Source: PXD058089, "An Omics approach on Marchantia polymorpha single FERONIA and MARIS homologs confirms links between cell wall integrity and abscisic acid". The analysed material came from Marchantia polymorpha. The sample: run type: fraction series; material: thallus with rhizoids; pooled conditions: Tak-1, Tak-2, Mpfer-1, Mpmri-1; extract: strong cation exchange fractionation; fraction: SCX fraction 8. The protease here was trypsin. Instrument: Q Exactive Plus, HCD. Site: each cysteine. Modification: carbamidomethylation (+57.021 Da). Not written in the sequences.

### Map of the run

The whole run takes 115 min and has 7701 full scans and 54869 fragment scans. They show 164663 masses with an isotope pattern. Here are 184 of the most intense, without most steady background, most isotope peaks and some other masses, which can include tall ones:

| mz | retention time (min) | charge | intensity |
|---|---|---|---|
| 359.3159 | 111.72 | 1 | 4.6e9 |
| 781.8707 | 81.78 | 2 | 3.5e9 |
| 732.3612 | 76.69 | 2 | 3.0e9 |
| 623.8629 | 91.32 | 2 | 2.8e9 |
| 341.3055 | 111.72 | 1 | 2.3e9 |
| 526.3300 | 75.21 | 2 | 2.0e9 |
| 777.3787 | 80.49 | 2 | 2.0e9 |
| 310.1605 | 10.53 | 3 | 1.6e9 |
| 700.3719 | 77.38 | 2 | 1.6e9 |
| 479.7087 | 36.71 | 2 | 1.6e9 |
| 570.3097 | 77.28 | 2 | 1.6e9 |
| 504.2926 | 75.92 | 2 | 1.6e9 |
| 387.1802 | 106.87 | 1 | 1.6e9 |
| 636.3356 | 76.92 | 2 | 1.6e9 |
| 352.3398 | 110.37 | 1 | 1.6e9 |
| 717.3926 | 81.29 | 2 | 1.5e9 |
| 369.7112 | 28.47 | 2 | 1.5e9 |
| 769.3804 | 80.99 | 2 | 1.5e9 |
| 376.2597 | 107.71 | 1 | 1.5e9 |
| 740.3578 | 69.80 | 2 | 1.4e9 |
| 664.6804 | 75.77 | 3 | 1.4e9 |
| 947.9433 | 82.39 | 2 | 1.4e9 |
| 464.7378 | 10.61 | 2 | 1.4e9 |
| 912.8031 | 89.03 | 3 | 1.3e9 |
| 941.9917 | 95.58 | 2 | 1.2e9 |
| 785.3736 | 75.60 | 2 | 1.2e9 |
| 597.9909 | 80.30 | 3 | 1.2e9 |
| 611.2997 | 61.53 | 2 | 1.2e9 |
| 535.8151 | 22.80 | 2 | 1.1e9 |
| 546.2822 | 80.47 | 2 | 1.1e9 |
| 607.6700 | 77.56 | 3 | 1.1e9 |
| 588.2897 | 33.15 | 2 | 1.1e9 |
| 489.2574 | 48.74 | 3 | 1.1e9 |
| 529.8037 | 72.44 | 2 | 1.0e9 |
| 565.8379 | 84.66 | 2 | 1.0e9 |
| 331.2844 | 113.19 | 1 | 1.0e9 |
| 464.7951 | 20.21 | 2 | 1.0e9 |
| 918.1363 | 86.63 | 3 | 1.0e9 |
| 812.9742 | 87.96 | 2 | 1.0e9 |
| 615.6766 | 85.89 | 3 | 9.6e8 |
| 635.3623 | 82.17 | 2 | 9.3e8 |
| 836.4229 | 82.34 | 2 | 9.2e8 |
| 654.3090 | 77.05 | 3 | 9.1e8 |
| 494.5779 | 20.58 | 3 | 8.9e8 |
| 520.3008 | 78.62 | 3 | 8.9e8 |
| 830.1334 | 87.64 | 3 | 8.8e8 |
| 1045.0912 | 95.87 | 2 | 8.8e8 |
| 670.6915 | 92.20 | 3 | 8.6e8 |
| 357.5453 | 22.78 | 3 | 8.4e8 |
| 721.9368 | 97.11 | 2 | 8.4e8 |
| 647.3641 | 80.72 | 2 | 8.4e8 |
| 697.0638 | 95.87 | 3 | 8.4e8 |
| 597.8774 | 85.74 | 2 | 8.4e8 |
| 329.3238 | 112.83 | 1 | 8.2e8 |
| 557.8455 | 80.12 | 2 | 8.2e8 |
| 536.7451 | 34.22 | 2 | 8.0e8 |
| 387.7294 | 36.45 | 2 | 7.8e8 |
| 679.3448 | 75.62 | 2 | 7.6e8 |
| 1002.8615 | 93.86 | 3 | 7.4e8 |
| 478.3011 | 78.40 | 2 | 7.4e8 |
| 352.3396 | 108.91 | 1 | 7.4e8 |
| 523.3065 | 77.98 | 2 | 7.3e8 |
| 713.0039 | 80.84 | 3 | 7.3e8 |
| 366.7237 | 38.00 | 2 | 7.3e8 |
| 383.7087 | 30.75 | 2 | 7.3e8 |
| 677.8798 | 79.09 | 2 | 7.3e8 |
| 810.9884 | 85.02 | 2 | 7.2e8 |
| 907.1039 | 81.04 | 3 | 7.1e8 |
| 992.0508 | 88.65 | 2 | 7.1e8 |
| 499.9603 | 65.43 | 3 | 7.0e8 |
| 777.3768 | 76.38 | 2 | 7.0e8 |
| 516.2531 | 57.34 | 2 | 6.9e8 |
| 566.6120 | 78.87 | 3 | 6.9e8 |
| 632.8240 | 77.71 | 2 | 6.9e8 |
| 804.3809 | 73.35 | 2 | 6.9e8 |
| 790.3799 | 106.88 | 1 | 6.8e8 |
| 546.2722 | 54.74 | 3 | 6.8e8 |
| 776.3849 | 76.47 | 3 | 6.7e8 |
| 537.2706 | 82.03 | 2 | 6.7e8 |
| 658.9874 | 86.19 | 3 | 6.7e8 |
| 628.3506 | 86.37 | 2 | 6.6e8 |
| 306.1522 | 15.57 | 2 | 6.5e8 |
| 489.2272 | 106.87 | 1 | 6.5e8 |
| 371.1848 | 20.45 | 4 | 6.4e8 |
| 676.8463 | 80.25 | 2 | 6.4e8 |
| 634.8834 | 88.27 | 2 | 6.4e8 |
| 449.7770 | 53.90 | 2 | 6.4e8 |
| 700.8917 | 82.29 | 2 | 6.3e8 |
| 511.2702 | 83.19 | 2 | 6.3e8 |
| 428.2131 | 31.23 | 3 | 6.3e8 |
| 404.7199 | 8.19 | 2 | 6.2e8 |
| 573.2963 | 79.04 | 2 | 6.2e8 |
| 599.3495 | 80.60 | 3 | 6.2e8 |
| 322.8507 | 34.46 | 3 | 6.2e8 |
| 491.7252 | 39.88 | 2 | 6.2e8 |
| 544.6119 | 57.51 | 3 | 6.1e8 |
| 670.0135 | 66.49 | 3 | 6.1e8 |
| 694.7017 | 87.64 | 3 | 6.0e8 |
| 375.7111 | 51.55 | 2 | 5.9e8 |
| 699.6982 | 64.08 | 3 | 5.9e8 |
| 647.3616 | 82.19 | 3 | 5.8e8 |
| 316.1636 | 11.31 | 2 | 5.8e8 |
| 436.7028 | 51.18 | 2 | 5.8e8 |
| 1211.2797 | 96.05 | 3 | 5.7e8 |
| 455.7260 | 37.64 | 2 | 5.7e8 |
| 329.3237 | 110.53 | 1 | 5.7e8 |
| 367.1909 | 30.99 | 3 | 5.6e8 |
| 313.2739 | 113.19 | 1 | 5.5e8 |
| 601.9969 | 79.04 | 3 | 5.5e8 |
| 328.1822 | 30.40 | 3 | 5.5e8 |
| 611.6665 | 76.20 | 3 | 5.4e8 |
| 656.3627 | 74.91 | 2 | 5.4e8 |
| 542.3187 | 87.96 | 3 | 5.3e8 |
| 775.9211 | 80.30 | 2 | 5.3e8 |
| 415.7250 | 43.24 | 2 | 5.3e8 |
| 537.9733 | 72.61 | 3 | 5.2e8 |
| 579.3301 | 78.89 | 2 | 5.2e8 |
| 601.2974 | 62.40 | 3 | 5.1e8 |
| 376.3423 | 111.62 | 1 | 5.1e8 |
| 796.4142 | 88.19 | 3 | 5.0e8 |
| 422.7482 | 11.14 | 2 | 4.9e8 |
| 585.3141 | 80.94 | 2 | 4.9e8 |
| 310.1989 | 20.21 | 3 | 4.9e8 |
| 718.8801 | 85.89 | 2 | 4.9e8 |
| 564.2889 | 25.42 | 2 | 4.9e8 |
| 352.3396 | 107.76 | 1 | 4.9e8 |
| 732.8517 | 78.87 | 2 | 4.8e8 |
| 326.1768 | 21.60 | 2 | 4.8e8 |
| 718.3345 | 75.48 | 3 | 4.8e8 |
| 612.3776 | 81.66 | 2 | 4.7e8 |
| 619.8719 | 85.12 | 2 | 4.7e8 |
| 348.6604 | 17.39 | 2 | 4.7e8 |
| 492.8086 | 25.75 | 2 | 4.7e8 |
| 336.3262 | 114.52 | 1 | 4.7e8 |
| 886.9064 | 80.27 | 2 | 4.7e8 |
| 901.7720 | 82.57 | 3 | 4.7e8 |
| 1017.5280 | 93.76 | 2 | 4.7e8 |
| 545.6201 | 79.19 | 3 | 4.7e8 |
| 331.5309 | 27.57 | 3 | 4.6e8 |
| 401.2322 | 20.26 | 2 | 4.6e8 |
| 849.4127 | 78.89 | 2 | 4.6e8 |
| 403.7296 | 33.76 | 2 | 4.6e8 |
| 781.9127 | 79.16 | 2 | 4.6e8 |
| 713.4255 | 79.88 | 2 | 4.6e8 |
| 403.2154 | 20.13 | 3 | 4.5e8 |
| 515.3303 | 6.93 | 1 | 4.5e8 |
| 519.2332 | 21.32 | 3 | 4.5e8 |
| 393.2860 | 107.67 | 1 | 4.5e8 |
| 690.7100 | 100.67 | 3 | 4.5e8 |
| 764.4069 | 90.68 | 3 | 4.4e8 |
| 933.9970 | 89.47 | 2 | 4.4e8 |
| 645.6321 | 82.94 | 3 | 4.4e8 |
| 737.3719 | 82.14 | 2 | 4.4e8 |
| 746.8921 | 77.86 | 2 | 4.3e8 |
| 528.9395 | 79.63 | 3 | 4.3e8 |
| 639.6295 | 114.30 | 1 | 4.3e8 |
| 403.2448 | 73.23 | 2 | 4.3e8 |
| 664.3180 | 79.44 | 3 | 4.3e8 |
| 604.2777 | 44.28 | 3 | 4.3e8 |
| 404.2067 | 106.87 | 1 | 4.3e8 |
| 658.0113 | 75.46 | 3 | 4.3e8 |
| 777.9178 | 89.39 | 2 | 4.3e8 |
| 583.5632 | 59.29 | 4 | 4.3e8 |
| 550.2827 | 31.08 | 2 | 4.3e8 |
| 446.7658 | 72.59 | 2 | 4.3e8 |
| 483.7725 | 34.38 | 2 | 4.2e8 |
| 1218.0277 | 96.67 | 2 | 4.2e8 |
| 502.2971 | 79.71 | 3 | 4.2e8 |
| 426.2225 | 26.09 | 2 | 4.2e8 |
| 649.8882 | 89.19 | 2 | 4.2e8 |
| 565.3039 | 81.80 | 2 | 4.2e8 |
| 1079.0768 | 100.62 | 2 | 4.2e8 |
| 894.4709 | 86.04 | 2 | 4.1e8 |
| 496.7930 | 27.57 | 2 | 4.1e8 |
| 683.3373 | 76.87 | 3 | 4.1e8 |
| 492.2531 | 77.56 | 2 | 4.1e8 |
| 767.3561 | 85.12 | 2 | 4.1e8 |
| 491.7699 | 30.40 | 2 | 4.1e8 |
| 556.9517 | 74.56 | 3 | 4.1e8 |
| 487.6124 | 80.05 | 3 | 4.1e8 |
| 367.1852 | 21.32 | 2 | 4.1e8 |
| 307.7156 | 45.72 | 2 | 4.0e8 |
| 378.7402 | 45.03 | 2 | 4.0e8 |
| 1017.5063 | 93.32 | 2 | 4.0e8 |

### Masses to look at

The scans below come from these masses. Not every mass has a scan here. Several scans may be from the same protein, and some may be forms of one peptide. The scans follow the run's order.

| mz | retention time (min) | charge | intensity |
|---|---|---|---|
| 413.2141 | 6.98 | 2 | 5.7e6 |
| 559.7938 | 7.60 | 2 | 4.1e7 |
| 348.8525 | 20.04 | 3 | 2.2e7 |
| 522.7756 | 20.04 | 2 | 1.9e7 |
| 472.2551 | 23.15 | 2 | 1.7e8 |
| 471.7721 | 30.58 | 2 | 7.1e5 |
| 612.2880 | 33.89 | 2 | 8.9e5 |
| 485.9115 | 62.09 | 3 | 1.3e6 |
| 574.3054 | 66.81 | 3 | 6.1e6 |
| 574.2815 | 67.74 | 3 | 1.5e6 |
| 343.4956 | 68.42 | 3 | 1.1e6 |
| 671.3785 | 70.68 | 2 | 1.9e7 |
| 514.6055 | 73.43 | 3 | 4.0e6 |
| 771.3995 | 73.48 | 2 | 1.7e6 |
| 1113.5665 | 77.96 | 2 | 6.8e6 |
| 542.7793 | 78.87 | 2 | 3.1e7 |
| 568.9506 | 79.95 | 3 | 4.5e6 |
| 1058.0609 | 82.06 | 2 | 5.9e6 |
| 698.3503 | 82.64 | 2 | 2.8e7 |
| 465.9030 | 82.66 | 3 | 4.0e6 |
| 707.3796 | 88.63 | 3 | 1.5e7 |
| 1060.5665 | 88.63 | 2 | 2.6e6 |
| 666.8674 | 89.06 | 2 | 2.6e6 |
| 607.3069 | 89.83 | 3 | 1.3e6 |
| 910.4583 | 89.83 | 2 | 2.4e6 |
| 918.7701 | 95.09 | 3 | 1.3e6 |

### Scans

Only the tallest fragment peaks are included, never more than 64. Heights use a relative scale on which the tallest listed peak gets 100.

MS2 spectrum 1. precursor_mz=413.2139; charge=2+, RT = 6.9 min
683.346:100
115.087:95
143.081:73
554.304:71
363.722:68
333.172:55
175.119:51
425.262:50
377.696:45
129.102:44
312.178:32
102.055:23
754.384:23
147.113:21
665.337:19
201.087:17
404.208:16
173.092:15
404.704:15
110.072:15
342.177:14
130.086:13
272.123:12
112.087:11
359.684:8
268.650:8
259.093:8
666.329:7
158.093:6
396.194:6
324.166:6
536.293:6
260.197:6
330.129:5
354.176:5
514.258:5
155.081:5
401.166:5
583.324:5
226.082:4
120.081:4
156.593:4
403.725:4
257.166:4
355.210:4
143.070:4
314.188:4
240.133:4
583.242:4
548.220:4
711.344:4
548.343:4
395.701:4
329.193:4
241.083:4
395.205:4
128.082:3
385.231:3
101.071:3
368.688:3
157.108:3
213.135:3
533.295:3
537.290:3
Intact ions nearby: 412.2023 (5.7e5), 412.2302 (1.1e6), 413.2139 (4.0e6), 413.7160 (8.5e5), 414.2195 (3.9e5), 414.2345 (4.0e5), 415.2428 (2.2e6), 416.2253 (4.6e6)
Fragment ions:
* 175.119 = y1 +R
* 312.178 = y2 +H
* 425.262 = y3 +L
* 554.304 = y4 +E
* 683.346 = y5 +E
* 342.177 = y5++
* 754.384 = y6 +A
* 377.696 = y6++
* 143.081 = b2 +AA
* 272.123 = b3 +E
* 401.166 = b4 +E
* 157.108 = y1-H2O
* 158.093 = y1-NH3
* 536.293 = y4-H2O
* 268.650 = y4-H2O++
* 665.337 = y5-H2O
* 333.172 = y5-H2O++
* 368.688 = y6-H2O++
* 115.087 = a2
* 404.208 = precursor-H2O++
* 404.704 = precursor-NH3++
* 173.092 = int AE-CO
* 201.087 = int AE
* 241.083 = int EE-H2O
* 259.093 = int EE
* 330.129 = int AEE
* 102.055 = Imm-E
* 110.072 = Imm-H
* 112.087 = Imm-R-NH3
Suggested sequence: AAEELHR
Match confidence: 99%

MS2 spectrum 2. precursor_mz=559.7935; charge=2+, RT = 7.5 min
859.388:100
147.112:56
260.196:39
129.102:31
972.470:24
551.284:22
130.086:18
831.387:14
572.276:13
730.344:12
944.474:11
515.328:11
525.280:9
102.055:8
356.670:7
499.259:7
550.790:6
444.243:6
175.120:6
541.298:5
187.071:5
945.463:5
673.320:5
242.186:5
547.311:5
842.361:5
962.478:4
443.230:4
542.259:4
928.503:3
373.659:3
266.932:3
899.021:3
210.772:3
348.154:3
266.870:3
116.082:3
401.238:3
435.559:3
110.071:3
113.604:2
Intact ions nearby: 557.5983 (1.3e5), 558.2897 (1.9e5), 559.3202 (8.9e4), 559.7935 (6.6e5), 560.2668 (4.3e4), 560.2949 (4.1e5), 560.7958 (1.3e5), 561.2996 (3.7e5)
Fragment ions:
* 147.112 = y1 +K
* 260.196 = y2 +I
* 547.311 = y5 +TDA
* 572.276 = b5
* 673.320 = b6 +T
* 859.388 = b8 +DA
* 972.470 = b9 +I
* 129.102 = y1-H2O
* 130.086 = y1-NH3
* 242.186 = y2-H2O
* 842.361 = b8-NH3
* 944.474 = a9
* 550.790 = precursor-H2O++
* 551.284 = precursor-NH3++
* 187.071 = int DA
Suggested sequence: TNNNKTDAIK
Match confidence: 70%
Could also be: TNNNKTADIK 15%
These differ by one swap of neighbours.

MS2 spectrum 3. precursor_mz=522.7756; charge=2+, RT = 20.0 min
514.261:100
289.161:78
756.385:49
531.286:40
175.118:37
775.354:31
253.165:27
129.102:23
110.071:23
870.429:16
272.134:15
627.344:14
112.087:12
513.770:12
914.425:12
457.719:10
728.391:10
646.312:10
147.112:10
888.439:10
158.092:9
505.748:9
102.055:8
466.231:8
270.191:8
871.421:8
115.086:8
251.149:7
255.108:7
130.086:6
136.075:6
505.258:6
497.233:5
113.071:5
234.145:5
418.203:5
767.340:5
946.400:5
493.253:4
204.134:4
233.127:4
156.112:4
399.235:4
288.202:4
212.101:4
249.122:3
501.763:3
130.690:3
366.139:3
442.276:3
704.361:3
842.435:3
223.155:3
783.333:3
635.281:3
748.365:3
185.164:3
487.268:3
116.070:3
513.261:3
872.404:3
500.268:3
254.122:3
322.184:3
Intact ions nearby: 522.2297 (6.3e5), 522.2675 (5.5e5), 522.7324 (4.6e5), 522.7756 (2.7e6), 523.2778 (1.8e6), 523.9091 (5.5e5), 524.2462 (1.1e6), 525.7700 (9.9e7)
Fragment ions:
* 175.118 = y1 +R
* 289.161 = y2 +N
* 418.203 = y3 +E
* 531.286 = y4 +L
* 646.312 = y5 +D
* 775.354 = y6 +E
* 466.231 = y7++ +R
* 270.191 = b2 +IR
* 399.235 = b3 +E
* 514.261 = b4 +D
* 627.344 = b5 +L
* 756.385 = b6 +E
* 870.429 = b7 +N
* 158.092 = y1-NH3
* 272.134 = y2-NH3
* 914.425 = y7-NH3
* 457.719 = y7-NH3++
* 253.165 = b2-NH3
* 497.233 = b4-NH3
* 249.122 = b4-NH3++
* 728.391 = a6
* 842.435 = a7
* 513.770 = precursor-H2O++
* 102.055 = Imm-E
* 112.087 = Imm-R-NH3
Suggested sequence: IREDLENR
Match confidence: 99%

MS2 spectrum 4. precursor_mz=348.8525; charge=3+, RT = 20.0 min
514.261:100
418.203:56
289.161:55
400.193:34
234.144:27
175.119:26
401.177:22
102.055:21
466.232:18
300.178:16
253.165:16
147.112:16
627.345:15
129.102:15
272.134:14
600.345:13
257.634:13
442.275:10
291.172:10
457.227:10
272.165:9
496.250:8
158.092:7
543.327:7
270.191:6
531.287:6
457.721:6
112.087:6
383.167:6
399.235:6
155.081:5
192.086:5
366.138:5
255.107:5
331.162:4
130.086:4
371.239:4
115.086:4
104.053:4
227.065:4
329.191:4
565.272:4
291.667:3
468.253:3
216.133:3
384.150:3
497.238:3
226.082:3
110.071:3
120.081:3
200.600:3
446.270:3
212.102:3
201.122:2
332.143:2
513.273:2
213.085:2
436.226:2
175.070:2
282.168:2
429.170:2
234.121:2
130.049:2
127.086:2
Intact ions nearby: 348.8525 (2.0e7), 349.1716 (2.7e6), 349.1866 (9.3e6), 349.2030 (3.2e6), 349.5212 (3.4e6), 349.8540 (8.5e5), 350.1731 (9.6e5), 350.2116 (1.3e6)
The same neutral mass as scan 3, at another charge and at about the same time. Recurring here: that scan's b3, b4, b5, y1, y2, y3, y4 and y7++.
Fragment ions:
* 175.119 = y1 +R
* 289.161 = y2 +N
* 418.203 = y3 +E
* 531.287 = y4 +L
* 466.232 = y7++ +RED
* 270.191 = b2 +IR
* 399.235 = b3 +E
* 514.261 = b4 +D
* 257.634 = b4++
* 627.345 = b5 +L
* 158.092 = y1-NH3
* 272.134 = y2-NH3
* 400.193 = y3-H2O
* 401.177 = y3-NH3
* 200.600 = y3-H2O++
* 513.273 = y4-H2O
* 457.227 = y7-H2O++
* 457.721 = y7-NH3++
* 253.165 = b2-NH3
* 127.086 = b2-NH3++
* 496.250 = b4-H2O
* 497.238 = b4-NH3
* 371.239 = a3
* 102.055 = Imm-E
* 112.087 = Imm-R-NH3
Suggested sequence: IREDLENR
Match confidence: 99%

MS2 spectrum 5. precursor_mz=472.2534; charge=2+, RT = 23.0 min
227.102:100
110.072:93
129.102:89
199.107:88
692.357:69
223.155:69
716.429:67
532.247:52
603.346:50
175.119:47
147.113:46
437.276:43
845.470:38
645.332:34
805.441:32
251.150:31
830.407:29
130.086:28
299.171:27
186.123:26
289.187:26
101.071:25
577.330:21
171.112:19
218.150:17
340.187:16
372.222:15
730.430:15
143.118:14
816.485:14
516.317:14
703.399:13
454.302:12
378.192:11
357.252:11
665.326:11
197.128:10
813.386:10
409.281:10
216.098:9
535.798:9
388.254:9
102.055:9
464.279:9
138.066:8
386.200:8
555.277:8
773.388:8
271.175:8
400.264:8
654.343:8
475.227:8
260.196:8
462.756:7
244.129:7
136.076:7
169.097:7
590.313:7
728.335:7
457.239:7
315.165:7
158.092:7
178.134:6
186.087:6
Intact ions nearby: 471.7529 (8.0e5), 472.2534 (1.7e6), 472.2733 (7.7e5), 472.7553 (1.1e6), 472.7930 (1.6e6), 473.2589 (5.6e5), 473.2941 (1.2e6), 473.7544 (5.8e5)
Fragment ions:
* 175.119 = y1 +R
* 475.227 = y4 +NGE
* 532.247 = y5 +G
* 645.332 = y6 +L
* 773.388 = y7 +Q
* 830.407 = y8 +G
* 171.112 = b2 +LG
* 299.171 = b3 +Q
* 158.092 = y1-NH3
* 378.192 = y7-H2O++
* 813.386 = y8-NH3
* 143.118 = a2
* 271.175 = a3
* 101.071 = Imm-Q
* 102.055 = Imm-E
Suggested sequence: LGQLGNGER
Match confidence: 95%

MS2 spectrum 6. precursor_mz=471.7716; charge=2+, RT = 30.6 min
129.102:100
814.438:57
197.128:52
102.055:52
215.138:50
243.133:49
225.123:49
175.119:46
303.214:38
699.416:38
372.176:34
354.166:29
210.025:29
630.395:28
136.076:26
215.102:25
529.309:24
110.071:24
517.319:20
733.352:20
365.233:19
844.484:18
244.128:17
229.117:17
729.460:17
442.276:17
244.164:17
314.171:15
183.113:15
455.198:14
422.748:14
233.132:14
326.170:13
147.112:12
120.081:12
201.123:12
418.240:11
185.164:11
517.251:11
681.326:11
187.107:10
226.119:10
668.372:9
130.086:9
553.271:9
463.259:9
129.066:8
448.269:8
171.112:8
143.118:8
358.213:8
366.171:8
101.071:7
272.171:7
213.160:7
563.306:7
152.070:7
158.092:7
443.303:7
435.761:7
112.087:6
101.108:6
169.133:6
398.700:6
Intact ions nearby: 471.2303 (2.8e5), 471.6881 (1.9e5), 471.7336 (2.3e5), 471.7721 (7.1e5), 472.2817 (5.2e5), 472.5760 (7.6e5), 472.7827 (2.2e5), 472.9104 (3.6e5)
Fragment ions:
* 175.119 = y1 +R
* 442.276 = y4 +PLG
* 529.309 = y5 +S
* 699.416 = y7 +GL
* 814.438 = y8 +D
* 244.128 = b2 +KD
* 158.092 = y1-NH3
* 226.119 = b2-H2O
* 101.108 = a1
* 463.259 = precursor-NH3++
* 112.087 = Imm-R-NH3
Suggested sequence: KDGLSPLGR
Match confidence: 99%

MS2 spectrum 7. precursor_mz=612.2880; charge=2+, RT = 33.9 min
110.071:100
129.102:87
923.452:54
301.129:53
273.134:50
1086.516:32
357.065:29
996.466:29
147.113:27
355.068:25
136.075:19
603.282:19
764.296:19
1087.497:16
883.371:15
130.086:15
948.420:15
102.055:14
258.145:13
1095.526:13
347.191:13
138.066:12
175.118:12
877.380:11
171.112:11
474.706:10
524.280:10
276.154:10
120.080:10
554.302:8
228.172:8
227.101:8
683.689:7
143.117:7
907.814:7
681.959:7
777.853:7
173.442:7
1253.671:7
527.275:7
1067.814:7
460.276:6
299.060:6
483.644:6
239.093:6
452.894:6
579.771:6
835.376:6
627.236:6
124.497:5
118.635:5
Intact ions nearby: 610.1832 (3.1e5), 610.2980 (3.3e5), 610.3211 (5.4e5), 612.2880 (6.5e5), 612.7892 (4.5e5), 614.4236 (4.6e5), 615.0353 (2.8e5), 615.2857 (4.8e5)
Fragment ions:
* 147.113 = y1 +K
* 276.154 = y2 +E
* 347.191 = y3 +A
* 460.276 = y4 +L
* 923.452 = y8
* 1086.516 = y9 +Y
* 301.129 = b2 +HY
* 764.296 = b6
* 877.380 = b7 +L
* 948.420 = b8 +A
* 474.706 = b8++
* 129.102 = y1-H2O
* 130.086 = y1-NH3
* 258.145 = y2-H2O
* 273.134 = a2
* 603.282 = precursor-H2O++
* 102.055 = Imm-E
* 110.071 = Imm-H
* 136.075 = Imm-Y
Suggested sequence: HYGYNELAEK
Match confidence: 99%

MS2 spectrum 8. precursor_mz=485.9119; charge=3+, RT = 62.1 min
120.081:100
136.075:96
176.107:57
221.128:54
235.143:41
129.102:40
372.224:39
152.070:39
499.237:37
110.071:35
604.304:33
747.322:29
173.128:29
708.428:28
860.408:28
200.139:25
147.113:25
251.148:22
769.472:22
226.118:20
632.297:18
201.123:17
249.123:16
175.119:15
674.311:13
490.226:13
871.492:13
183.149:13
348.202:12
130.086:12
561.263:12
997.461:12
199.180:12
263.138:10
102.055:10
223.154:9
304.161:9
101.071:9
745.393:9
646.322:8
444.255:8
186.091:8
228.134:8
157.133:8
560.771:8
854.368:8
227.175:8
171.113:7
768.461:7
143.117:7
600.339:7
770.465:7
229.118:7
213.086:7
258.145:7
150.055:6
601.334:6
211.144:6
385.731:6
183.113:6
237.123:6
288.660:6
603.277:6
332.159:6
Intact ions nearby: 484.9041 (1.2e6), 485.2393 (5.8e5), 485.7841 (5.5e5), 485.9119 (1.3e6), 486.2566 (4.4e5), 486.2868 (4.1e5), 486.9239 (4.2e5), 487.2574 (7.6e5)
Fragment ions:
* 304.161 = y2 +RE
* 490.226 = y4 +AD
* 561.263 = y5 +A
* 632.297 = y6 +A
* 747.322 = y7 +D
* 860.408 = y8 +L
* 997.461 = y9 +H
* 499.237 = y9++
* 604.304 = y11++ +PL
* 249.123 = b2 +FT
* 646.322 = b12-NH3++
* 221.128 = a2
* 348.202 = int PLH
* 102.055 = Imm-E
* 110.071 = Imm-H
* 120.081 = Imm-F
Suggested sequence: FTPLHLDAAADRE
Match confidence: 99%

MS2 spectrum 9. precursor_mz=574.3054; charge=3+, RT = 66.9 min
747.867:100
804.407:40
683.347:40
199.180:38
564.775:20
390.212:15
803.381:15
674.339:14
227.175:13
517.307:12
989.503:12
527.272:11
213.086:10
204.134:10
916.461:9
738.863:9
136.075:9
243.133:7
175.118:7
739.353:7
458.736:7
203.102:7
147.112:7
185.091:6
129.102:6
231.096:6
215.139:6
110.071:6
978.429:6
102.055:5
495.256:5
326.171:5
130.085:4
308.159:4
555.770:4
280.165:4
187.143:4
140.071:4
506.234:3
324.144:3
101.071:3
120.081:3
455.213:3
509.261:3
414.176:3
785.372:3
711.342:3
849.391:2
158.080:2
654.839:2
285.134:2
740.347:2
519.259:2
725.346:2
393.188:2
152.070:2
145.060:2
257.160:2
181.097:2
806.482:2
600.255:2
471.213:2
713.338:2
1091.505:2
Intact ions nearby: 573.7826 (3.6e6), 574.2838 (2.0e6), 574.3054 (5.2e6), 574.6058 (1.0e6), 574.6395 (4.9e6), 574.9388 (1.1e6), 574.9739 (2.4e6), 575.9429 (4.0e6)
Fragment ions:
* 175.118 = y1 +R
* 517.307 = y5
* 989.503 = y9
* 495.256 = y9++
* 654.839 = y11++ +YR
* 683.347 = y12++ +G
* 747.867 = y13++ +E
* 804.407 = y14++ +L
* 227.175 = b2 +IL
* 257.160 = y2-NH3
* 308.159 = y6-NH3++
* 674.339 = y12-H2O++
* 738.863 = y13-H2O++
* 739.353 = y13-NH3++
* 199.180 = a2
* 215.139 = int LE-CO
* 243.133 = int LE
* 506.234 = int EGYR
* 102.055 = Imm-E
* 136.075 = Imm-Y
Suggested sequence: ILEGYRPPYDATAVR
Match confidence: 99%
Probable second peptide in the scan: ETLEFHWGK, charge 2, m/z 573.78; its peaks: y1 147.112, y2 204.134, b2 231.096, y3 390.212, y4 527.272, y6 803.381, y7 916.461

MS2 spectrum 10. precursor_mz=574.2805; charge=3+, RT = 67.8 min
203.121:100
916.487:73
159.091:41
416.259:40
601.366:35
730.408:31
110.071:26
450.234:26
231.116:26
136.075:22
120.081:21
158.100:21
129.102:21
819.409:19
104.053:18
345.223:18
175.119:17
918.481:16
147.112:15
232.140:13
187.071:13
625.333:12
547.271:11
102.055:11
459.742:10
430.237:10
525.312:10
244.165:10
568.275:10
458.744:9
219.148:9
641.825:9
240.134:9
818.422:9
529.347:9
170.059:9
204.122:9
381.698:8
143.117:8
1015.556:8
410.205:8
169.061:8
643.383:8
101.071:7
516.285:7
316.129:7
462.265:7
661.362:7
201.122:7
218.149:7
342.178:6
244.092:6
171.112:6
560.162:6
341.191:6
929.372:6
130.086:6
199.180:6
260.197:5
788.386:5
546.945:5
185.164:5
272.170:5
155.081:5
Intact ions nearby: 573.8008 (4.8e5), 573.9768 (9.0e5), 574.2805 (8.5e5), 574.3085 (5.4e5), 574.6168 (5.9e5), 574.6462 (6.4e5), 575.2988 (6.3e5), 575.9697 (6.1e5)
Fragment ions:
* 175.119 = y1 +R
* 462.265 = y4 +TVS
* 625.333 = y5 +Y
* 381.698 = y6++ +H
* 819.409 = y7 +G
* 410.205 = y7++
* 918.481 = y8 +V
* 459.742 = y8++
* 516.285 = y9++ +I
* 244.092 = b2 +QD
* 560.162 = b5-NH3
* 101.071 = a1
* 568.275 = precursor-H2O+++
* 104.053 = Imm-M
* 110.071 = Imm-H
* 136.075 = Imm-Y
Suggested sequence: QDAM(ox)DLIVGHYTVSR
Match confidence: 99%

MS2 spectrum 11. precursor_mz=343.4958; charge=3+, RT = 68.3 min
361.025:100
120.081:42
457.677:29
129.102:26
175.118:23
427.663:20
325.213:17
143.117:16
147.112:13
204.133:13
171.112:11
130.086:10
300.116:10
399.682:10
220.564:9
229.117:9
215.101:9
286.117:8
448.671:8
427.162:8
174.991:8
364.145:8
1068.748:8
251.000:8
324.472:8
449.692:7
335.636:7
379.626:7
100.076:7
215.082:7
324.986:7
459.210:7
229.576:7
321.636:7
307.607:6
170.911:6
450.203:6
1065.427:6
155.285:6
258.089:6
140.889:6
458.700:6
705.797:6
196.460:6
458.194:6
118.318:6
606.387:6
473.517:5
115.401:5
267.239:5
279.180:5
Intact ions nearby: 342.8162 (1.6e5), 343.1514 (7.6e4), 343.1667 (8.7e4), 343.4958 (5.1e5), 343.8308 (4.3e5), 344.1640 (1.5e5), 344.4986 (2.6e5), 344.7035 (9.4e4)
Fragment ions: none made
Suggested sequence: unknown

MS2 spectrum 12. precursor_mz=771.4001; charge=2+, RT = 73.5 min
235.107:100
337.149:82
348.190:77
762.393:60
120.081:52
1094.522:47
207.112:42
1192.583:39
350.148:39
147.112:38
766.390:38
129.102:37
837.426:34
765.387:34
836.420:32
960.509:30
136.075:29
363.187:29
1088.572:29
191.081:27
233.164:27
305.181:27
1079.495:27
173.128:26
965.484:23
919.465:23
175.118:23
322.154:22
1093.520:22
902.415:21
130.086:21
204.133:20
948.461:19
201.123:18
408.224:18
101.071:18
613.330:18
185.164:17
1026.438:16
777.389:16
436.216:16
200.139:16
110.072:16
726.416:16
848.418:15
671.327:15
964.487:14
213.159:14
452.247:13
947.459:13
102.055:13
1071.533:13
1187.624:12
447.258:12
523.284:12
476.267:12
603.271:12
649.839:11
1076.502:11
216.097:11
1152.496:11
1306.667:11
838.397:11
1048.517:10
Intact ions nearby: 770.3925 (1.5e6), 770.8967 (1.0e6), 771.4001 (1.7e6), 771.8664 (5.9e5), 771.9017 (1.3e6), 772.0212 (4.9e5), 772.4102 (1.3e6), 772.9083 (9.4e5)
Fragment ions:
* 147.112 = y1 +K
* 363.187 = y3 +SE
* 476.267 = y4 +I
* 613.330 = y5 +H
* 726.416 = y6 +L
* 960.509 = y8 +SF
* 1088.572 = y9 +Q
* 1187.624 = y10 +V
* 129.102 = y1-H2O
* 130.086 = y1-NH3
* 1071.533 = y9-NH3
* 649.839 = y11-NH3++
* 337.149 = b3-H2O
* 436.216 = b4-H2O
* 1048.517 = b9-H2O
* 102.055 = a1
* 762.393 = precursor-H2O++
* 348.190 = int SFL
* 101.071 = Imm-Q
* 110.072 = Imm-H
* 120.081 = Imm-F
Suggested sequence: EPQVQSFLHISEK
Match confidence: 99%
Probable second peptide in the scan: YWLCAATQQCIK, charge 2, m/z 771.37; its peaks: b2 350.148, y6 777.389, y8 919.465, y9 1079.495, y10 1192.583

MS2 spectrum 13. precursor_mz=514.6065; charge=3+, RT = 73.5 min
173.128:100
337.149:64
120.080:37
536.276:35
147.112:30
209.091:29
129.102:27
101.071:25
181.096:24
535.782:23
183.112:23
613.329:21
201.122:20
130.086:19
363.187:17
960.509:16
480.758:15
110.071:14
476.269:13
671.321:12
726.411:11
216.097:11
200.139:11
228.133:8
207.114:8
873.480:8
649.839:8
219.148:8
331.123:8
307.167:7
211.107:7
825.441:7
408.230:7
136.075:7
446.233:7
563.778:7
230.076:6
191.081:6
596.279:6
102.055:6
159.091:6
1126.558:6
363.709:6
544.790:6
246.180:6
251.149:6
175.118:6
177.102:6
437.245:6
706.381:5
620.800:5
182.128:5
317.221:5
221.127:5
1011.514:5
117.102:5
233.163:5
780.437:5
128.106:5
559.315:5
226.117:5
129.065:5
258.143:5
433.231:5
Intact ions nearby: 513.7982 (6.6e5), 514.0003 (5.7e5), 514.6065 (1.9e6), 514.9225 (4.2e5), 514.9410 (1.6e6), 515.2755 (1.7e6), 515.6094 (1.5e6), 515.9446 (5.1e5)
The same neutral mass as scan 12, at another charge and at about the same time. Shared peaks include scan 12's y1, y3, y4, y5, y6 and y8.
Fragment ions:
* 147.112 = y1 +K
* 363.187 = y3 +SE
* 476.269 = y4 +I
* 613.329 = y5 +H
* 307.167 = y5++
* 726.411 = y6 +L
* 363.709 = y6++
* 873.480 = y7 +F
* 437.245 = y7++
* 960.509 = y8 +S
* 480.758 = y8++
* 544.790 = y9++ +Q
* 129.102 = y1-H2O
* 130.086 = y1-NH3
* 258.143 = y2-H2O
* 535.782 = y9-H2O++
* 536.276 = y9-NH3++
* 649.839 = y11-NH3++
* 209.091 = b2-H2O
* 337.149 = b3-H2O
* 102.055 = a1
* 173.128 = int IS-CO
* 183.112 = int IS-H2O
* 200.139 = int QV-CO
* 201.122 = int IS
* 216.097 = int QS
* 226.117 = int PQ
* 228.133 = int QV
* 251.149 = int LH
* 101.071 = Imm-Q
* 110.071 = Imm-H
* 120.080 = Imm-F
Suggested sequence: EPQVQSFLHISEK
Match confidence: 90%

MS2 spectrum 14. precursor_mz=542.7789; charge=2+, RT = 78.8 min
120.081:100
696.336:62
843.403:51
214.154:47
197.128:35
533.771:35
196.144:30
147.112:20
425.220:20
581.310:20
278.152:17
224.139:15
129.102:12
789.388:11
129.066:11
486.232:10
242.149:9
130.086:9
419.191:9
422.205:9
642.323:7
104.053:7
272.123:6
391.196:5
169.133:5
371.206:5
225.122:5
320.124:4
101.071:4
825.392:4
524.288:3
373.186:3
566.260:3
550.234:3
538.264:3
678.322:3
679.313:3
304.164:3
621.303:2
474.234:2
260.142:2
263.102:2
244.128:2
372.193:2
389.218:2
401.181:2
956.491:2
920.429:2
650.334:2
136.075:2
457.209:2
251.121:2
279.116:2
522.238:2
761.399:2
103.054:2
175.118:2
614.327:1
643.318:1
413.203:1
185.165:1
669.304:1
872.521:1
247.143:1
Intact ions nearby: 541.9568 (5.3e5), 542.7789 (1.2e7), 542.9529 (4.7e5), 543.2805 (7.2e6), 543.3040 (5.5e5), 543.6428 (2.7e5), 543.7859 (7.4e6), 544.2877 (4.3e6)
Fragment ions:
* 147.112 = y1 +K
* 278.152 = y4++ +HRD
* 843.403 = y7 +SSN
* 422.205 = y7++
* 956.491 = y8 +I
* 242.149 = b2 +QI
* 129.102 = y1-H2O
* 130.086 = y1-NH3
* 244.128 = y2-H2O
* 825.392 = y7-H2O
* 413.203 = y7-H2O++
* 224.139 = b2-H2O
* 225.122 = b2-NH3
* 920.429 = b8-H2O
* 101.071 = a1
* 214.154 = a2
* 533.771 = precursor-H2O++
Suggested sequence: QISSNHRDK
Match confidence: 70%

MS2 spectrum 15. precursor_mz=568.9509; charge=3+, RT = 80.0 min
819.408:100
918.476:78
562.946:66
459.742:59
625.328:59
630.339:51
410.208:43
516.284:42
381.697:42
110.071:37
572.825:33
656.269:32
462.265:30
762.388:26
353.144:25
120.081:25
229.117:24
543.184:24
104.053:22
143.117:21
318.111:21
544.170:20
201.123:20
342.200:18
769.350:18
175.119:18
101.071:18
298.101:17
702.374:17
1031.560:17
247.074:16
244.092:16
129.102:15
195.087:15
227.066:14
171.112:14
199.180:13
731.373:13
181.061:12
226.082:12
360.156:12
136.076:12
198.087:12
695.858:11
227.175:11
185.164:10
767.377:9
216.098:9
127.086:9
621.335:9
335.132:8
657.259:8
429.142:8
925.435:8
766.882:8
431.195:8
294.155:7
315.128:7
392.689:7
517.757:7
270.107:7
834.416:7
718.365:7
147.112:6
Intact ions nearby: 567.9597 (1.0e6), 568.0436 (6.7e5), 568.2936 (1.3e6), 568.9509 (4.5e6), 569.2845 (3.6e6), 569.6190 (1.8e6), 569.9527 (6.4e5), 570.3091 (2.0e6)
Relative to scan 10, this peptide measures about 15.99 Da lighter. Recurring here: scan 10's y4, y5, y6++, y7, y7++, y8, y8++ and y9++.
Fragment ions:
* 175.119 = y1 +R
* 462.265 = y4 +TVS
* 625.328 = y5 +Y
* 762.388 = y6 +H
* 381.697 = y6++
* 819.408 = y7 +G
* 410.208 = y7++
* 918.476 = y8 +V
* 459.742 = y8++
* 1031.560 = y9 +I
* 516.284 = y9++
* 572.825 = y10++ +L
* 630.339 = y11++ +D
* 695.858 = y12++ +M
* 731.373 = y13++ +A
* 244.092 = b2 +QD
* 315.128 = b3 +A
* 621.335 = y11-H2O++
* 226.082 = b2-H2O
* 227.066 = b2-NH3
* 298.101 = b3-NH3
* 429.142 = b4-NH3
* 543.184 = b5-H2O
* 544.170 = b5-NH3
* 656.269 = b6-H2O
* 657.259 = b6-NH3
* 769.350 = b7-H2O
* 925.435 = b9-H2O
* 101.071 = a1
* 216.098 = a2
* 562.946 = precursor-H2O+++
* 195.087 = int GH
* 199.180 = int LI-CO
* 201.123 = int TV
* 227.175 = int LI
* 229.117 = int DL
* 247.074 = int MD
* 294.155 = int VGH
* 318.111 = int DAM
* 342.200 = int DLI
* 360.156 = int MDL
* 431.195 = int AMDL
* 104.053 = Imm-M
* 110.071 = Imm-H
* 136.076 = Imm-Y
Suggested sequence: QDAMDLIVGHYTVSR
Match confidence: 99%

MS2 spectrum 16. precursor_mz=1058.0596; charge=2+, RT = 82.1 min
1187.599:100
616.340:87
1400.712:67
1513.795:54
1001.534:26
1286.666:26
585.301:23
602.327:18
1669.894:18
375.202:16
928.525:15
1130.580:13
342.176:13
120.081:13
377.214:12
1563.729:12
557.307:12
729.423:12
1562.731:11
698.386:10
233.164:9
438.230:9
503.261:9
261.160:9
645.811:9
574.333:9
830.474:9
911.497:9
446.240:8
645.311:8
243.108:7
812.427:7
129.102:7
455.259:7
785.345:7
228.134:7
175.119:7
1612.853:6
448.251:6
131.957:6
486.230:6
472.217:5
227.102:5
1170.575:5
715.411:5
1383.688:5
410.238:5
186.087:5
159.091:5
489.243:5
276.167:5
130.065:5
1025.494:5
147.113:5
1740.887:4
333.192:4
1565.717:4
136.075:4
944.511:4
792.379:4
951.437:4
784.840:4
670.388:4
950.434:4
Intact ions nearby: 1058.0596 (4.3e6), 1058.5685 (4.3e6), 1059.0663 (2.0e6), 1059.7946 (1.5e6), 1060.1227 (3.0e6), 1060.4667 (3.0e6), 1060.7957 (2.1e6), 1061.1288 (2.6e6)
Fragment ions:
* 175.119 = y1 +R
* 276.167 = y2 +T
* 377.214 = y3 +T
* 448.251 = y4 +A
* 616.340 = y6 +PA
* 729.423 = y7 +L
* 830.474 = y8 +T
* 944.511 = y9 +N
* 1001.534 = y10 +G
* 1130.580 = y11 +E
* 1187.599 = y12 +G
* 1286.666 = y13 +V
* 1400.712 = y14 +N
* 1513.795 = y15 +I
* 1612.853 = y16 +V
* 1669.894 = y17 +G
* 261.160 = b2 +FL
* 375.202 = b3 +N
* 446.240 = b4 +A
* 503.261 = b5 +G
* 602.327 = b6 +V
* 715.411 = b7 +I
* 928.525 = b9 +NV
* 1170.575 = y12-NH3
* 1383.688 = y14-NH3
* 486.230 = b5-NH3
* 585.301 = b6-NH3
* 698.386 = b7-NH3
* 812.427 = b8-NH3
* 911.497 = b9-NH3
* 233.164 = a2
* 574.333 = a6
* 186.087 = int NA
* 228.134 = int LN
* 243.108 = int NAG
* 342.176 = int NAGV
* 120.081 = Imm-F
Suggested sequence: FLNAGVINVGEGNTLPAATTR
Match confidence: 99%

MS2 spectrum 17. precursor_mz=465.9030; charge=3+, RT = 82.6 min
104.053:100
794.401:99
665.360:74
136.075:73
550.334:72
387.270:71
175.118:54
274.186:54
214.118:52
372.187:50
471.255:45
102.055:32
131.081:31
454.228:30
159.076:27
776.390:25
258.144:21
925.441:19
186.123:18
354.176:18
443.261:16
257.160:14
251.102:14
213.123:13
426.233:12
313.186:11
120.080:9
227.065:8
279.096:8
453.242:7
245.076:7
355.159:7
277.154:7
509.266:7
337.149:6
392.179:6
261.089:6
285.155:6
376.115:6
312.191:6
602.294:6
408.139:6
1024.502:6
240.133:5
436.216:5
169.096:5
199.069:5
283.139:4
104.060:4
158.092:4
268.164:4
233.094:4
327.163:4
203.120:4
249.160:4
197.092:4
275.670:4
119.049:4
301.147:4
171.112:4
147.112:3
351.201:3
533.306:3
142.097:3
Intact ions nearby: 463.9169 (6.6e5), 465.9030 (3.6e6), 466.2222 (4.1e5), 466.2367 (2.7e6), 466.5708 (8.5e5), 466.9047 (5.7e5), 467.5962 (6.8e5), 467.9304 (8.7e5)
Fragment ions:
* 175.118 = y1 +R
* 274.186 = y2 +V
* 387.270 = y3 +L
* 550.334 = y4 +Y
* 275.670 = y4++
* 665.360 = y5 +D
* 794.401 = y6 +E
* 925.441 = y7 +M
* 1024.502 = y8 +V
* 159.076 = b2 +SA
* 258.144 = b3 +V
* 372.187 = b4 +N
* 471.255 = b5 +V
* 602.294 = b6 +M
* 158.092 = y1-NH3
* 257.160 = y2-NH3
* 533.306 = y4-NH3
* 776.390 = y6-H2O
* 240.133 = b3-H2O
* 354.176 = b4-H2O
* 355.159 = b4-NH3
* 453.242 = b5-H2O
* 454.228 = b5-NH3
* 131.081 = a2
* 443.261 = a5
* 171.112 = int AV
* 186.123 = int VN-CO
* 214.118 = int VN
* 227.065 = int ED-H2O
* 233.094 = int ME-CO
* 245.076 = int ED
* 249.160 = int YL-CO
* 251.102 = int DY-CO
* 261.089 = int ME
* 277.154 = int YL
* 279.096 = int DY
* 285.155 = int AVN
* 313.186 = int VNV
* 376.115 = int MED
* 392.179 = int DYL
* 408.139 = int EDY
* 102.055 = Imm-E
* 104.053 = Imm-M
* 136.075 = Imm-Y
Suggested sequence: SAVNVMEDYLVR
Match confidence: 99%

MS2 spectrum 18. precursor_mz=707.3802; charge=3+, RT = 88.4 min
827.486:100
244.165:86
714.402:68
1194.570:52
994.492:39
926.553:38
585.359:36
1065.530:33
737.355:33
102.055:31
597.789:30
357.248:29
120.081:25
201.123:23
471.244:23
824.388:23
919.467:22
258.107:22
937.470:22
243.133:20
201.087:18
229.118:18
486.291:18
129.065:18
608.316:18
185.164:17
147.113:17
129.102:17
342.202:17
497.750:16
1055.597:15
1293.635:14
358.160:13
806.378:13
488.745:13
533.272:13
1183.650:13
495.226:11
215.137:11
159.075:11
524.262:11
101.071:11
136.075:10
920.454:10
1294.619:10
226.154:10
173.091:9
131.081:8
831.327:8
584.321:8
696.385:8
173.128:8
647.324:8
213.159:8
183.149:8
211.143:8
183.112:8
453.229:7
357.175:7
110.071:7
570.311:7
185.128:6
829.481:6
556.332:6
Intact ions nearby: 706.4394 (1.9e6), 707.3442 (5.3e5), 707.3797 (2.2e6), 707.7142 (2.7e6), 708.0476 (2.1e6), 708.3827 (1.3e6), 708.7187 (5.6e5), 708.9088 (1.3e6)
Fragment ions:
* 147.113 = y1 +K
* 244.165 = y2 +P
* 357.248 = y3 +L
* 486.291 = y4 +E
* 585.359 = y5 +V
* 714.402 = y6 +E
* 827.486 = y7 +I
* 926.553 = y8 +V
* 1055.597 = y9 +E
* 1183.650 = y11 +GA
* 159.075 = b2 +SA
* 495.226 = b5 +AQH
* 608.316 = b6 +L
* 737.355 = b7 +E
* 824.388 = b8 +S
* 937.470 = b9 +L
* 994.492 = b10 +G
* 497.750 = b10++
* 1065.530 = b11 +A
* 533.272 = b11++
* 1194.570 = b12 +E
* 597.789 = b12++
* 1293.635 = b13 +V
* 647.324 = b13++
* 129.102 = y1-H2O
* 226.154 = y2-H2O
* 696.385 = y6-H2O
* 806.378 = b8-H2O
* 919.467 = b9-H2O
* 488.745 = b10-H2O++
* 524.262 = b11-H2O++
* 131.081 = a2
* 129.065 = int GA
* 173.091 = int AE-CO
* 173.128 = int SL-CO
* 183.112 = int SL-H2O
* 183.149 = int LP-CO
* 185.164 = int VI-CO
* 201.087 = int AE
* 201.123 = int SL
* 211.143 = int LP
* 213.159 = int VI
* 215.137 = int LE-CO
* 229.118 = int EV
* 243.133 = int LE
* 258.107 = int GAE
* 342.202 = int EVI
* 357.175 = int GAEV
* 358.160 = int EVE
* 471.244 = int EVIE
* 101.071 = Imm-Q
* 102.055 = Imm-E
* 110.071 = Imm-H
Suggested sequence: SAAQHLESLGAEVIEVELPK
Match confidence: 99%

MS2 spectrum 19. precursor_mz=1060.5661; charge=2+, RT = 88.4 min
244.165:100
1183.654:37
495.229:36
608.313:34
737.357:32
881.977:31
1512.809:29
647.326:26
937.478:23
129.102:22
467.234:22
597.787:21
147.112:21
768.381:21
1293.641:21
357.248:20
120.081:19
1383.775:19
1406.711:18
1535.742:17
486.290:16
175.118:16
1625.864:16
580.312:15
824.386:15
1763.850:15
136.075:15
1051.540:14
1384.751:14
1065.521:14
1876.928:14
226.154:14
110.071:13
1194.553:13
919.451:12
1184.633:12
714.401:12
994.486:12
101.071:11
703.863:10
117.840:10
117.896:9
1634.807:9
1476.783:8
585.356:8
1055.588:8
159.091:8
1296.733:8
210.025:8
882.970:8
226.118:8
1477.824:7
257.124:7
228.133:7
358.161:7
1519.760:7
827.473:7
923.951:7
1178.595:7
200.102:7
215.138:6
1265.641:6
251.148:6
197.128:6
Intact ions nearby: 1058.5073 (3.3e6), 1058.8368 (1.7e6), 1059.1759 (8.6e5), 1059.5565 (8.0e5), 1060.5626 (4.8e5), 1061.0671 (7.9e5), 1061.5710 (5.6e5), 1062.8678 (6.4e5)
The same neutral mass as scan 18, at another charge and at about the same time. Recurring here: scan 18's y2, y3, y4, y5, y6, y7, y9 and y11.
Fragment ions:
* 147.112 = y1 +K
* 244.165 = y2 +P
* 357.248 = y3 +L
* 486.290 = y4 +E
* 585.356 = y5 +V
* 714.401 = y6 +E
* 827.473 = y7 +I
* 1055.588 = y9 +EV
* 1183.654 = y11 +GA
* 1296.733 = y12 +L
* 1383.775 = y13 +S
* 1512.809 = y14 +E
* 1625.864 = y15 +L
* 881.977 = y16++ +H
* 495.229 = b5
* 608.313 = b6 +L
* 737.357 = b7 +E
* 824.386 = b8 +S
* 937.478 = b9 +L
* 994.486 = b10 +G
* 1065.521 = b11 +A
* 1194.553 = b12 +E
* 597.787 = b12++
* 1293.641 = b13 +V
* 647.326 = b13++
* 1406.711 = b14 +I
* 703.863 = b14++
* 1535.742 = b15 +E
* 768.381 = b15++
* 1634.807 = b16 +V
* 1763.850 = b17 +E
* 1876.928 = b18 +L
* 129.102 = y1-H2O
* 226.154 = y2-H2O
* 919.451 = b9-H2O
* 467.234 = a5
* 580.312 = a6
* 1265.641 = a13
* 1051.540 = precursor-H2O++
* 200.102 = int AQ
* 251.148 = int HL
* 358.161 = int EVE
* 101.071 = Imm-Q
* 110.071 = Imm-H
Suggested sequence: SAAQHLESLGAEVIEVELPK
Match confidence: 99%

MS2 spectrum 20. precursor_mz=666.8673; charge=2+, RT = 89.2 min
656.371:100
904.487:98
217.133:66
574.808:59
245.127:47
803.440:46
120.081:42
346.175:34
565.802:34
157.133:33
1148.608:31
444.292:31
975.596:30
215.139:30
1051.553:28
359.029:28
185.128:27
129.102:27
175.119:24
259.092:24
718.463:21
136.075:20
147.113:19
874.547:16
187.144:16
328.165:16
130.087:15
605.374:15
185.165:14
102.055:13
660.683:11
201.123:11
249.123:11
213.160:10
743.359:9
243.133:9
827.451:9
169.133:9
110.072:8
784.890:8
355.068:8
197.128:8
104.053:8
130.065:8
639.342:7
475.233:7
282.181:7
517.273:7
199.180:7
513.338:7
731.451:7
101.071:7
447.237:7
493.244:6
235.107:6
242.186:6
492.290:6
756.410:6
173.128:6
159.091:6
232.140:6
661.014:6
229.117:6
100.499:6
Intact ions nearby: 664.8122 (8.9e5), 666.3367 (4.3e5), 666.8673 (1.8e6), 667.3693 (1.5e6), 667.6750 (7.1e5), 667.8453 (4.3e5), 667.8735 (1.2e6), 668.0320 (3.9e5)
Fragment ions:
* 175.119 = y1 +R
* 444.292 = y4 +GVI
* 656.371 = y6 +PD
* 803.440 = y7 +F
* 904.487 = y8 +T
* 1051.553 = y9 +F
* 1148.608 = y10 +P
* 574.808 = y10++
* 185.128 = b2 +AL
* 282.181 = b3 +P
* 639.342 = y6-NH3
* 517.273 = y9-H2O++
* 565.802 = y10-H2O++
* 756.410 = b7-H2O
* 157.133 = a2
* 185.165 = int VI-CO
* 213.160 = int VI
* 217.133 = int PF-CO
* 245.127 = int PF
* 249.123 = int FT
* 328.165 = int PFT-H2O
* 346.175 = int PFT
* 493.244 = int PFTF
* 120.081 = Imm-F
Suggested sequence: ALPFTFPDGVIR
Match confidence: 99%
Probable second peptide in the scan: EEVTGVILFIGR, charge 2, m/z 666.88; its peaks: y2 232.140, b2 259.092, y4 492.290, y5 605.374, y6 718.463, y8 874.547, y9 975.596

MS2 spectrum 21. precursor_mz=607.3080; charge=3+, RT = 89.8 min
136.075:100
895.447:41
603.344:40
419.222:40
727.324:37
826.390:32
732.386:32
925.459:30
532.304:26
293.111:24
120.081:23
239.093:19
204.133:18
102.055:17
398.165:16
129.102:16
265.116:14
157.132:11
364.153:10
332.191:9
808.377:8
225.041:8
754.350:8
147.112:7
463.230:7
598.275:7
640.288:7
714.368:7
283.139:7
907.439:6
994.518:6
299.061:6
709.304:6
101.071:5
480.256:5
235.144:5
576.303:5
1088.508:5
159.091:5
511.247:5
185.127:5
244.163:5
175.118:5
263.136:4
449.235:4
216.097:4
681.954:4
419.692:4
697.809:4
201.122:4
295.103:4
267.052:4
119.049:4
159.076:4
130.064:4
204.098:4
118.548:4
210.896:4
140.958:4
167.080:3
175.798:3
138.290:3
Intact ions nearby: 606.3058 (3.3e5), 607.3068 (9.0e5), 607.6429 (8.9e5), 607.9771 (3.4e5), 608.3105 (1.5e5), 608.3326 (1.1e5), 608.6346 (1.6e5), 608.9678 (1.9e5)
Fragment ions:
* 147.112 = y1 +K
* 204.133 = y2 +G
* 332.191 = y3 +Q
* 419.222 = y4 +S
* 532.304 = y5 +I
* 603.344 = y6 +A
* 732.386 = y7 +E
* 895.447 = y8 +Y
* 994.518 = y9 +V
* 598.275 = b6
* 727.324 = b7 +E
* 826.390 = b8 +V
* 925.459 = b9 +V
* 129.102 = y1-H2O
* 714.368 = y7-H2O
* 167.080 = b2-H2O
* 709.304 = b7-H2O
* 808.377 = b8-H2O
* 907.439 = b9-H2O
* 157.132 = int AI-CO
* 185.127 = int AI
* 201.122 = int IS
* 216.097 = int SQ
* 235.144 = int VY-CO
* 263.136 = int VY
* 265.116 = int YE-CO
* 283.139 = int PGQ
* 293.111 = int YE
* 398.165 = int PGQD
* 511.247 = int PGQDI
* 640.288 = int PGQDIE
* 101.071 = Imm-Q
* 102.055 = Imm-E
* 136.075 = Imm-Y
Suggested sequence: SPGQDIEVVYEAISQGK
Match confidence: 99%

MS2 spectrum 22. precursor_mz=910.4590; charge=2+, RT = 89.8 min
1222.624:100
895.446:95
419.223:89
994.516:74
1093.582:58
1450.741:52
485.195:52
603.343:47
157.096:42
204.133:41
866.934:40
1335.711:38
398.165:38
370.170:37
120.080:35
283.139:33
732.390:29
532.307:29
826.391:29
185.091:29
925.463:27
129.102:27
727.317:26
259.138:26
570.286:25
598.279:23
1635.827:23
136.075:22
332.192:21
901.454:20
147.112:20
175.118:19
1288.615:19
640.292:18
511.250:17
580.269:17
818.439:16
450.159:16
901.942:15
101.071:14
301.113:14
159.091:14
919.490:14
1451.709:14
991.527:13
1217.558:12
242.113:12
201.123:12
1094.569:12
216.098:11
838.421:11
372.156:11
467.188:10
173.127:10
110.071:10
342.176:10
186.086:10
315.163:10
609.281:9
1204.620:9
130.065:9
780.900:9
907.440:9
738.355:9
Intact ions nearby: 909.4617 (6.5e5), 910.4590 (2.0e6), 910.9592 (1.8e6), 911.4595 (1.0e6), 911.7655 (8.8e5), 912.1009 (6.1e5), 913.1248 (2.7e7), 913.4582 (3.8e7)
Same neutral mass as scan 21, at another charge and at about the same time. Shared peaks include scan 21's y2, y3, y4, y5, y6, y7, y8 and y9.
Fragment ions:
* 147.112 = y1 +K
* 204.133 = y2 +G
* 332.192 = y3 +Q
* 419.223 = y4 +S
* 532.307 = y5 +I
* 603.343 = y6 +A
* 732.390 = y7 +E
* 895.446 = y8 +Y
* 994.516 = y9 +V
* 1093.582 = y10 +V
* 1222.624 = y11 +E
* 1335.711 = y12 +I
* 1450.741 = y13 +D
* 1635.827 = y15 +GQ
* 866.934 = y16++ +P
* 185.091 = b2 +SP
* 242.113 = b3 +G
* 370.170 = b4 +Q
* 485.195 = b5 +D
* 598.279 = b6 +I
* 727.317 = b7 +E
* 826.391 = b8 +V
* 925.463 = b9 +V
* 1217.558 = b11 +YE
* 129.102 = y1-H2O
* 315.163 = y3-NH3
* 1204.620 = y11-H2O
* 780.900 = y14-H2O++
* 467.188 = b5-H2O
* 580.269 = b6-H2O
* 907.440 = b9-H2O
* 157.096 = a2
* 342.176 = a4
* 570.286 = a6
* 901.454 = precursor-H2O++
* 901.942 = precursor-NH3++
* 173.127 = int IS-CO
* 186.086 = int GQ
* 201.123 = int IS
* 216.098 = int SQ
* 283.139 = int PGQ
* 301.113 = int GQD
* 398.165 = int PGQD
* 511.250 = int PGQDI
* 640.292 = int PGQDIE
* 101.071 = Imm-Q
* 136.075 = Imm-Y
Suggested sequence: SPGQDIEVVYEAISQGK
Match confidence: 99%

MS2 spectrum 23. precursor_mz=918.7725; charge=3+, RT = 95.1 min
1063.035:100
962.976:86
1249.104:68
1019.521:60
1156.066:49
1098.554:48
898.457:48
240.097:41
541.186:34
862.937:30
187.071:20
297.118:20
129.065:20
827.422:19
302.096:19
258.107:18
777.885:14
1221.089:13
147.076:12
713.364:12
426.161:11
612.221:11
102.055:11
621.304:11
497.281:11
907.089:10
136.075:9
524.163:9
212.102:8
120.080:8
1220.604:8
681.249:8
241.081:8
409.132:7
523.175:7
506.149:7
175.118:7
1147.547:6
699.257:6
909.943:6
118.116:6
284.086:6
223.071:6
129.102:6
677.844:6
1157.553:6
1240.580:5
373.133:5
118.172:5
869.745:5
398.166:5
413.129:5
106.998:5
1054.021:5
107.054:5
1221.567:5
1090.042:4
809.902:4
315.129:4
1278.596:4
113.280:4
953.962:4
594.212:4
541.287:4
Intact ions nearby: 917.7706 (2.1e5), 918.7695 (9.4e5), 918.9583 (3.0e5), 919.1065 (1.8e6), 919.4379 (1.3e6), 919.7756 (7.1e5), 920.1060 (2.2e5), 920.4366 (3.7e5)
Fragment ions:
* 175.118 = y1 +R
* 497.281 = y5
* 621.304 = y11++
* 677.844 = y12++ +I
* 713.364 = y13++ +A
* 777.885 = y14++ +E
* 827.422 = y15++ +V
* 862.937 = y16++ +A
* 898.457 = y17++ +A
* 962.976 = y18++ +E
* 1019.521 = y19++ +I
* 1063.035 = y20++ +S
* 1098.554 = y21++ +A
* 1156.066 = y22++ +D
* 1249.104 = y24++ +GE
* 258.107 = b2 +EQ
* 315.129 = b3 +G
* 1054.021 = y20-H2O++
* 1090.042 = y21-NH3++
* 1147.547 = y22-NH3++
* 1240.580 = y24-NH3++
* 240.097 = b2-H2O
* 241.081 = b2-NH3
* 297.118 = b3-H2O
* 426.161 = b4-H2O
* 541.186 = b5-H2O
* 612.221 = b6-H2O
* 699.257 = b7-H2O
* 102.055 = a1
* 129.065 = int AG
* 187.071 = int GE
* 284.086 = int GED-H2O
* 302.096 = int GED
* 373.133 = int GEDA
Suggested sequence: EQGEDASIEAAVEAIGECLREPAGPR
Match confidence: 99%

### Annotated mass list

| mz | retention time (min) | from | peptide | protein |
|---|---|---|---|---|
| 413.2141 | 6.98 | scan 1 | AAEELHR | Phenylalanine ammonia-lyase (A0AAF6ANI9) |
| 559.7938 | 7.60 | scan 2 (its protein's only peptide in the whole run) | TNNNKTDAIK (uncertain) | Transcription elongation factor SPT5 (A0AAF6BF56), if the peptide is right (rests on one peptide) |
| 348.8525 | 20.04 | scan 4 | IREDLENR | GATA |
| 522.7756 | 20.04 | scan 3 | IREDLENR | GATA |
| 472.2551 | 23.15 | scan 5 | LGQLGNGER | RNA helicase (A0A176VI07) |
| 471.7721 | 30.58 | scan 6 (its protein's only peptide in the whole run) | KDGLSPLGR | Glutaredoxin domain-containing protein (A0A176VFE2) (rests on one peptide) |
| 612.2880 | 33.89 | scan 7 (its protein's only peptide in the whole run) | HYGYNELAEK | Mannosylglycerate hydrolase MGH1-like glycoside hydrolase domain-containing protein (A0AAF6B7L3) (rests on one peptide) |
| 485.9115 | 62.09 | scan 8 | FTPLHLDAAADRE | RNA helicase (A0A176VI07) |
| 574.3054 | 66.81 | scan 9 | ILEGYRPPYDATAVR | GATA |
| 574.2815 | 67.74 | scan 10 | QDAM(ox)DLIVGHYTVSR | GATA |
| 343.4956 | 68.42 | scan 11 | unassigned | - |
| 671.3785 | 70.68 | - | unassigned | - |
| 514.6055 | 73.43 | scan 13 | EPQVQSFLHISEK | GATA |
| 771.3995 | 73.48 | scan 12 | EPQVQSFLHISEK | GATA |
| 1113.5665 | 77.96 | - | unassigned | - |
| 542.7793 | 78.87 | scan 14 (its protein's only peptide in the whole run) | QISSNHRDK (uncertain) | Uncharacterized protein (A0A2R6XMJ3), if the peptide is right (rests on one peptide) |
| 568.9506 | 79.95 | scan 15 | QDAMDLIVGHYTVSR | GATA |
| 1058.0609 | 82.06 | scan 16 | FLNAGVINVGEGNTLPAATTR | Phenylalanine ammonia-lyase (A0AAF6ANI9) |
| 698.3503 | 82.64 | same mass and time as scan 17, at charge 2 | SAVNVMEDYLVR | GATA |
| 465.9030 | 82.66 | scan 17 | SAVNVMEDYLVR | GATA |
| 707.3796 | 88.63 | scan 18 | SAAQHLESLGAEVIEVELPK | GATA |
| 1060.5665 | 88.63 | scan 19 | SAAQHLESLGAEVIEVELPK | GATA |
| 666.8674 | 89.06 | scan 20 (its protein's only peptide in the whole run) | ALPFTFPDGVIR | Peptidase M16 N-terminal domain-containing protein (A0AAF6AW87) (rests on one peptide) |
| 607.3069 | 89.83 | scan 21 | SPGQDIEVVYEAISQGK | Phenylalanine ammonia-lyase (A0AAF6ANI9) |
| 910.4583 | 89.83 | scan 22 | SPGQDIEVVYEAISQGK | Phenylalanine ammonia-lyase (A0AAF6ANI9) |
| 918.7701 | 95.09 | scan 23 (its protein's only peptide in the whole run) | EQGEDASIEAAVEAIGECLREPAGPR | TPM domain-containing protein (A0A176WU07) (rests on one peptide) |

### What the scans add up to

- Scans 1, 16, 21 and 22: 3 peptides of Phenylalanine ammonia-lyase (Mp_1g10150, A0AAF6ANI9). These scans cover residues 144-164, 339-345 and 687-703 of its 722 residues.
- Scans 3, 4, 9, 10, 12, 13, 15, 17, 18 and 19: 6 peptides of Glutamyl-tRNA(Gln) amidotransferase subunit A, chloroplastic/mitochondrial (GATA, A0A176WIP2). These scans cover residues 64-71, 74-85, 90-102, 147-161, 341-360 and 1081-1095 of its 1174 residues.
- Scans 5 and 8: 2 peptides of RNA helicase (AXG93_948s1170, A0A176VI07). These scans cover residues 569-577 and 680-692 of its 692 residues.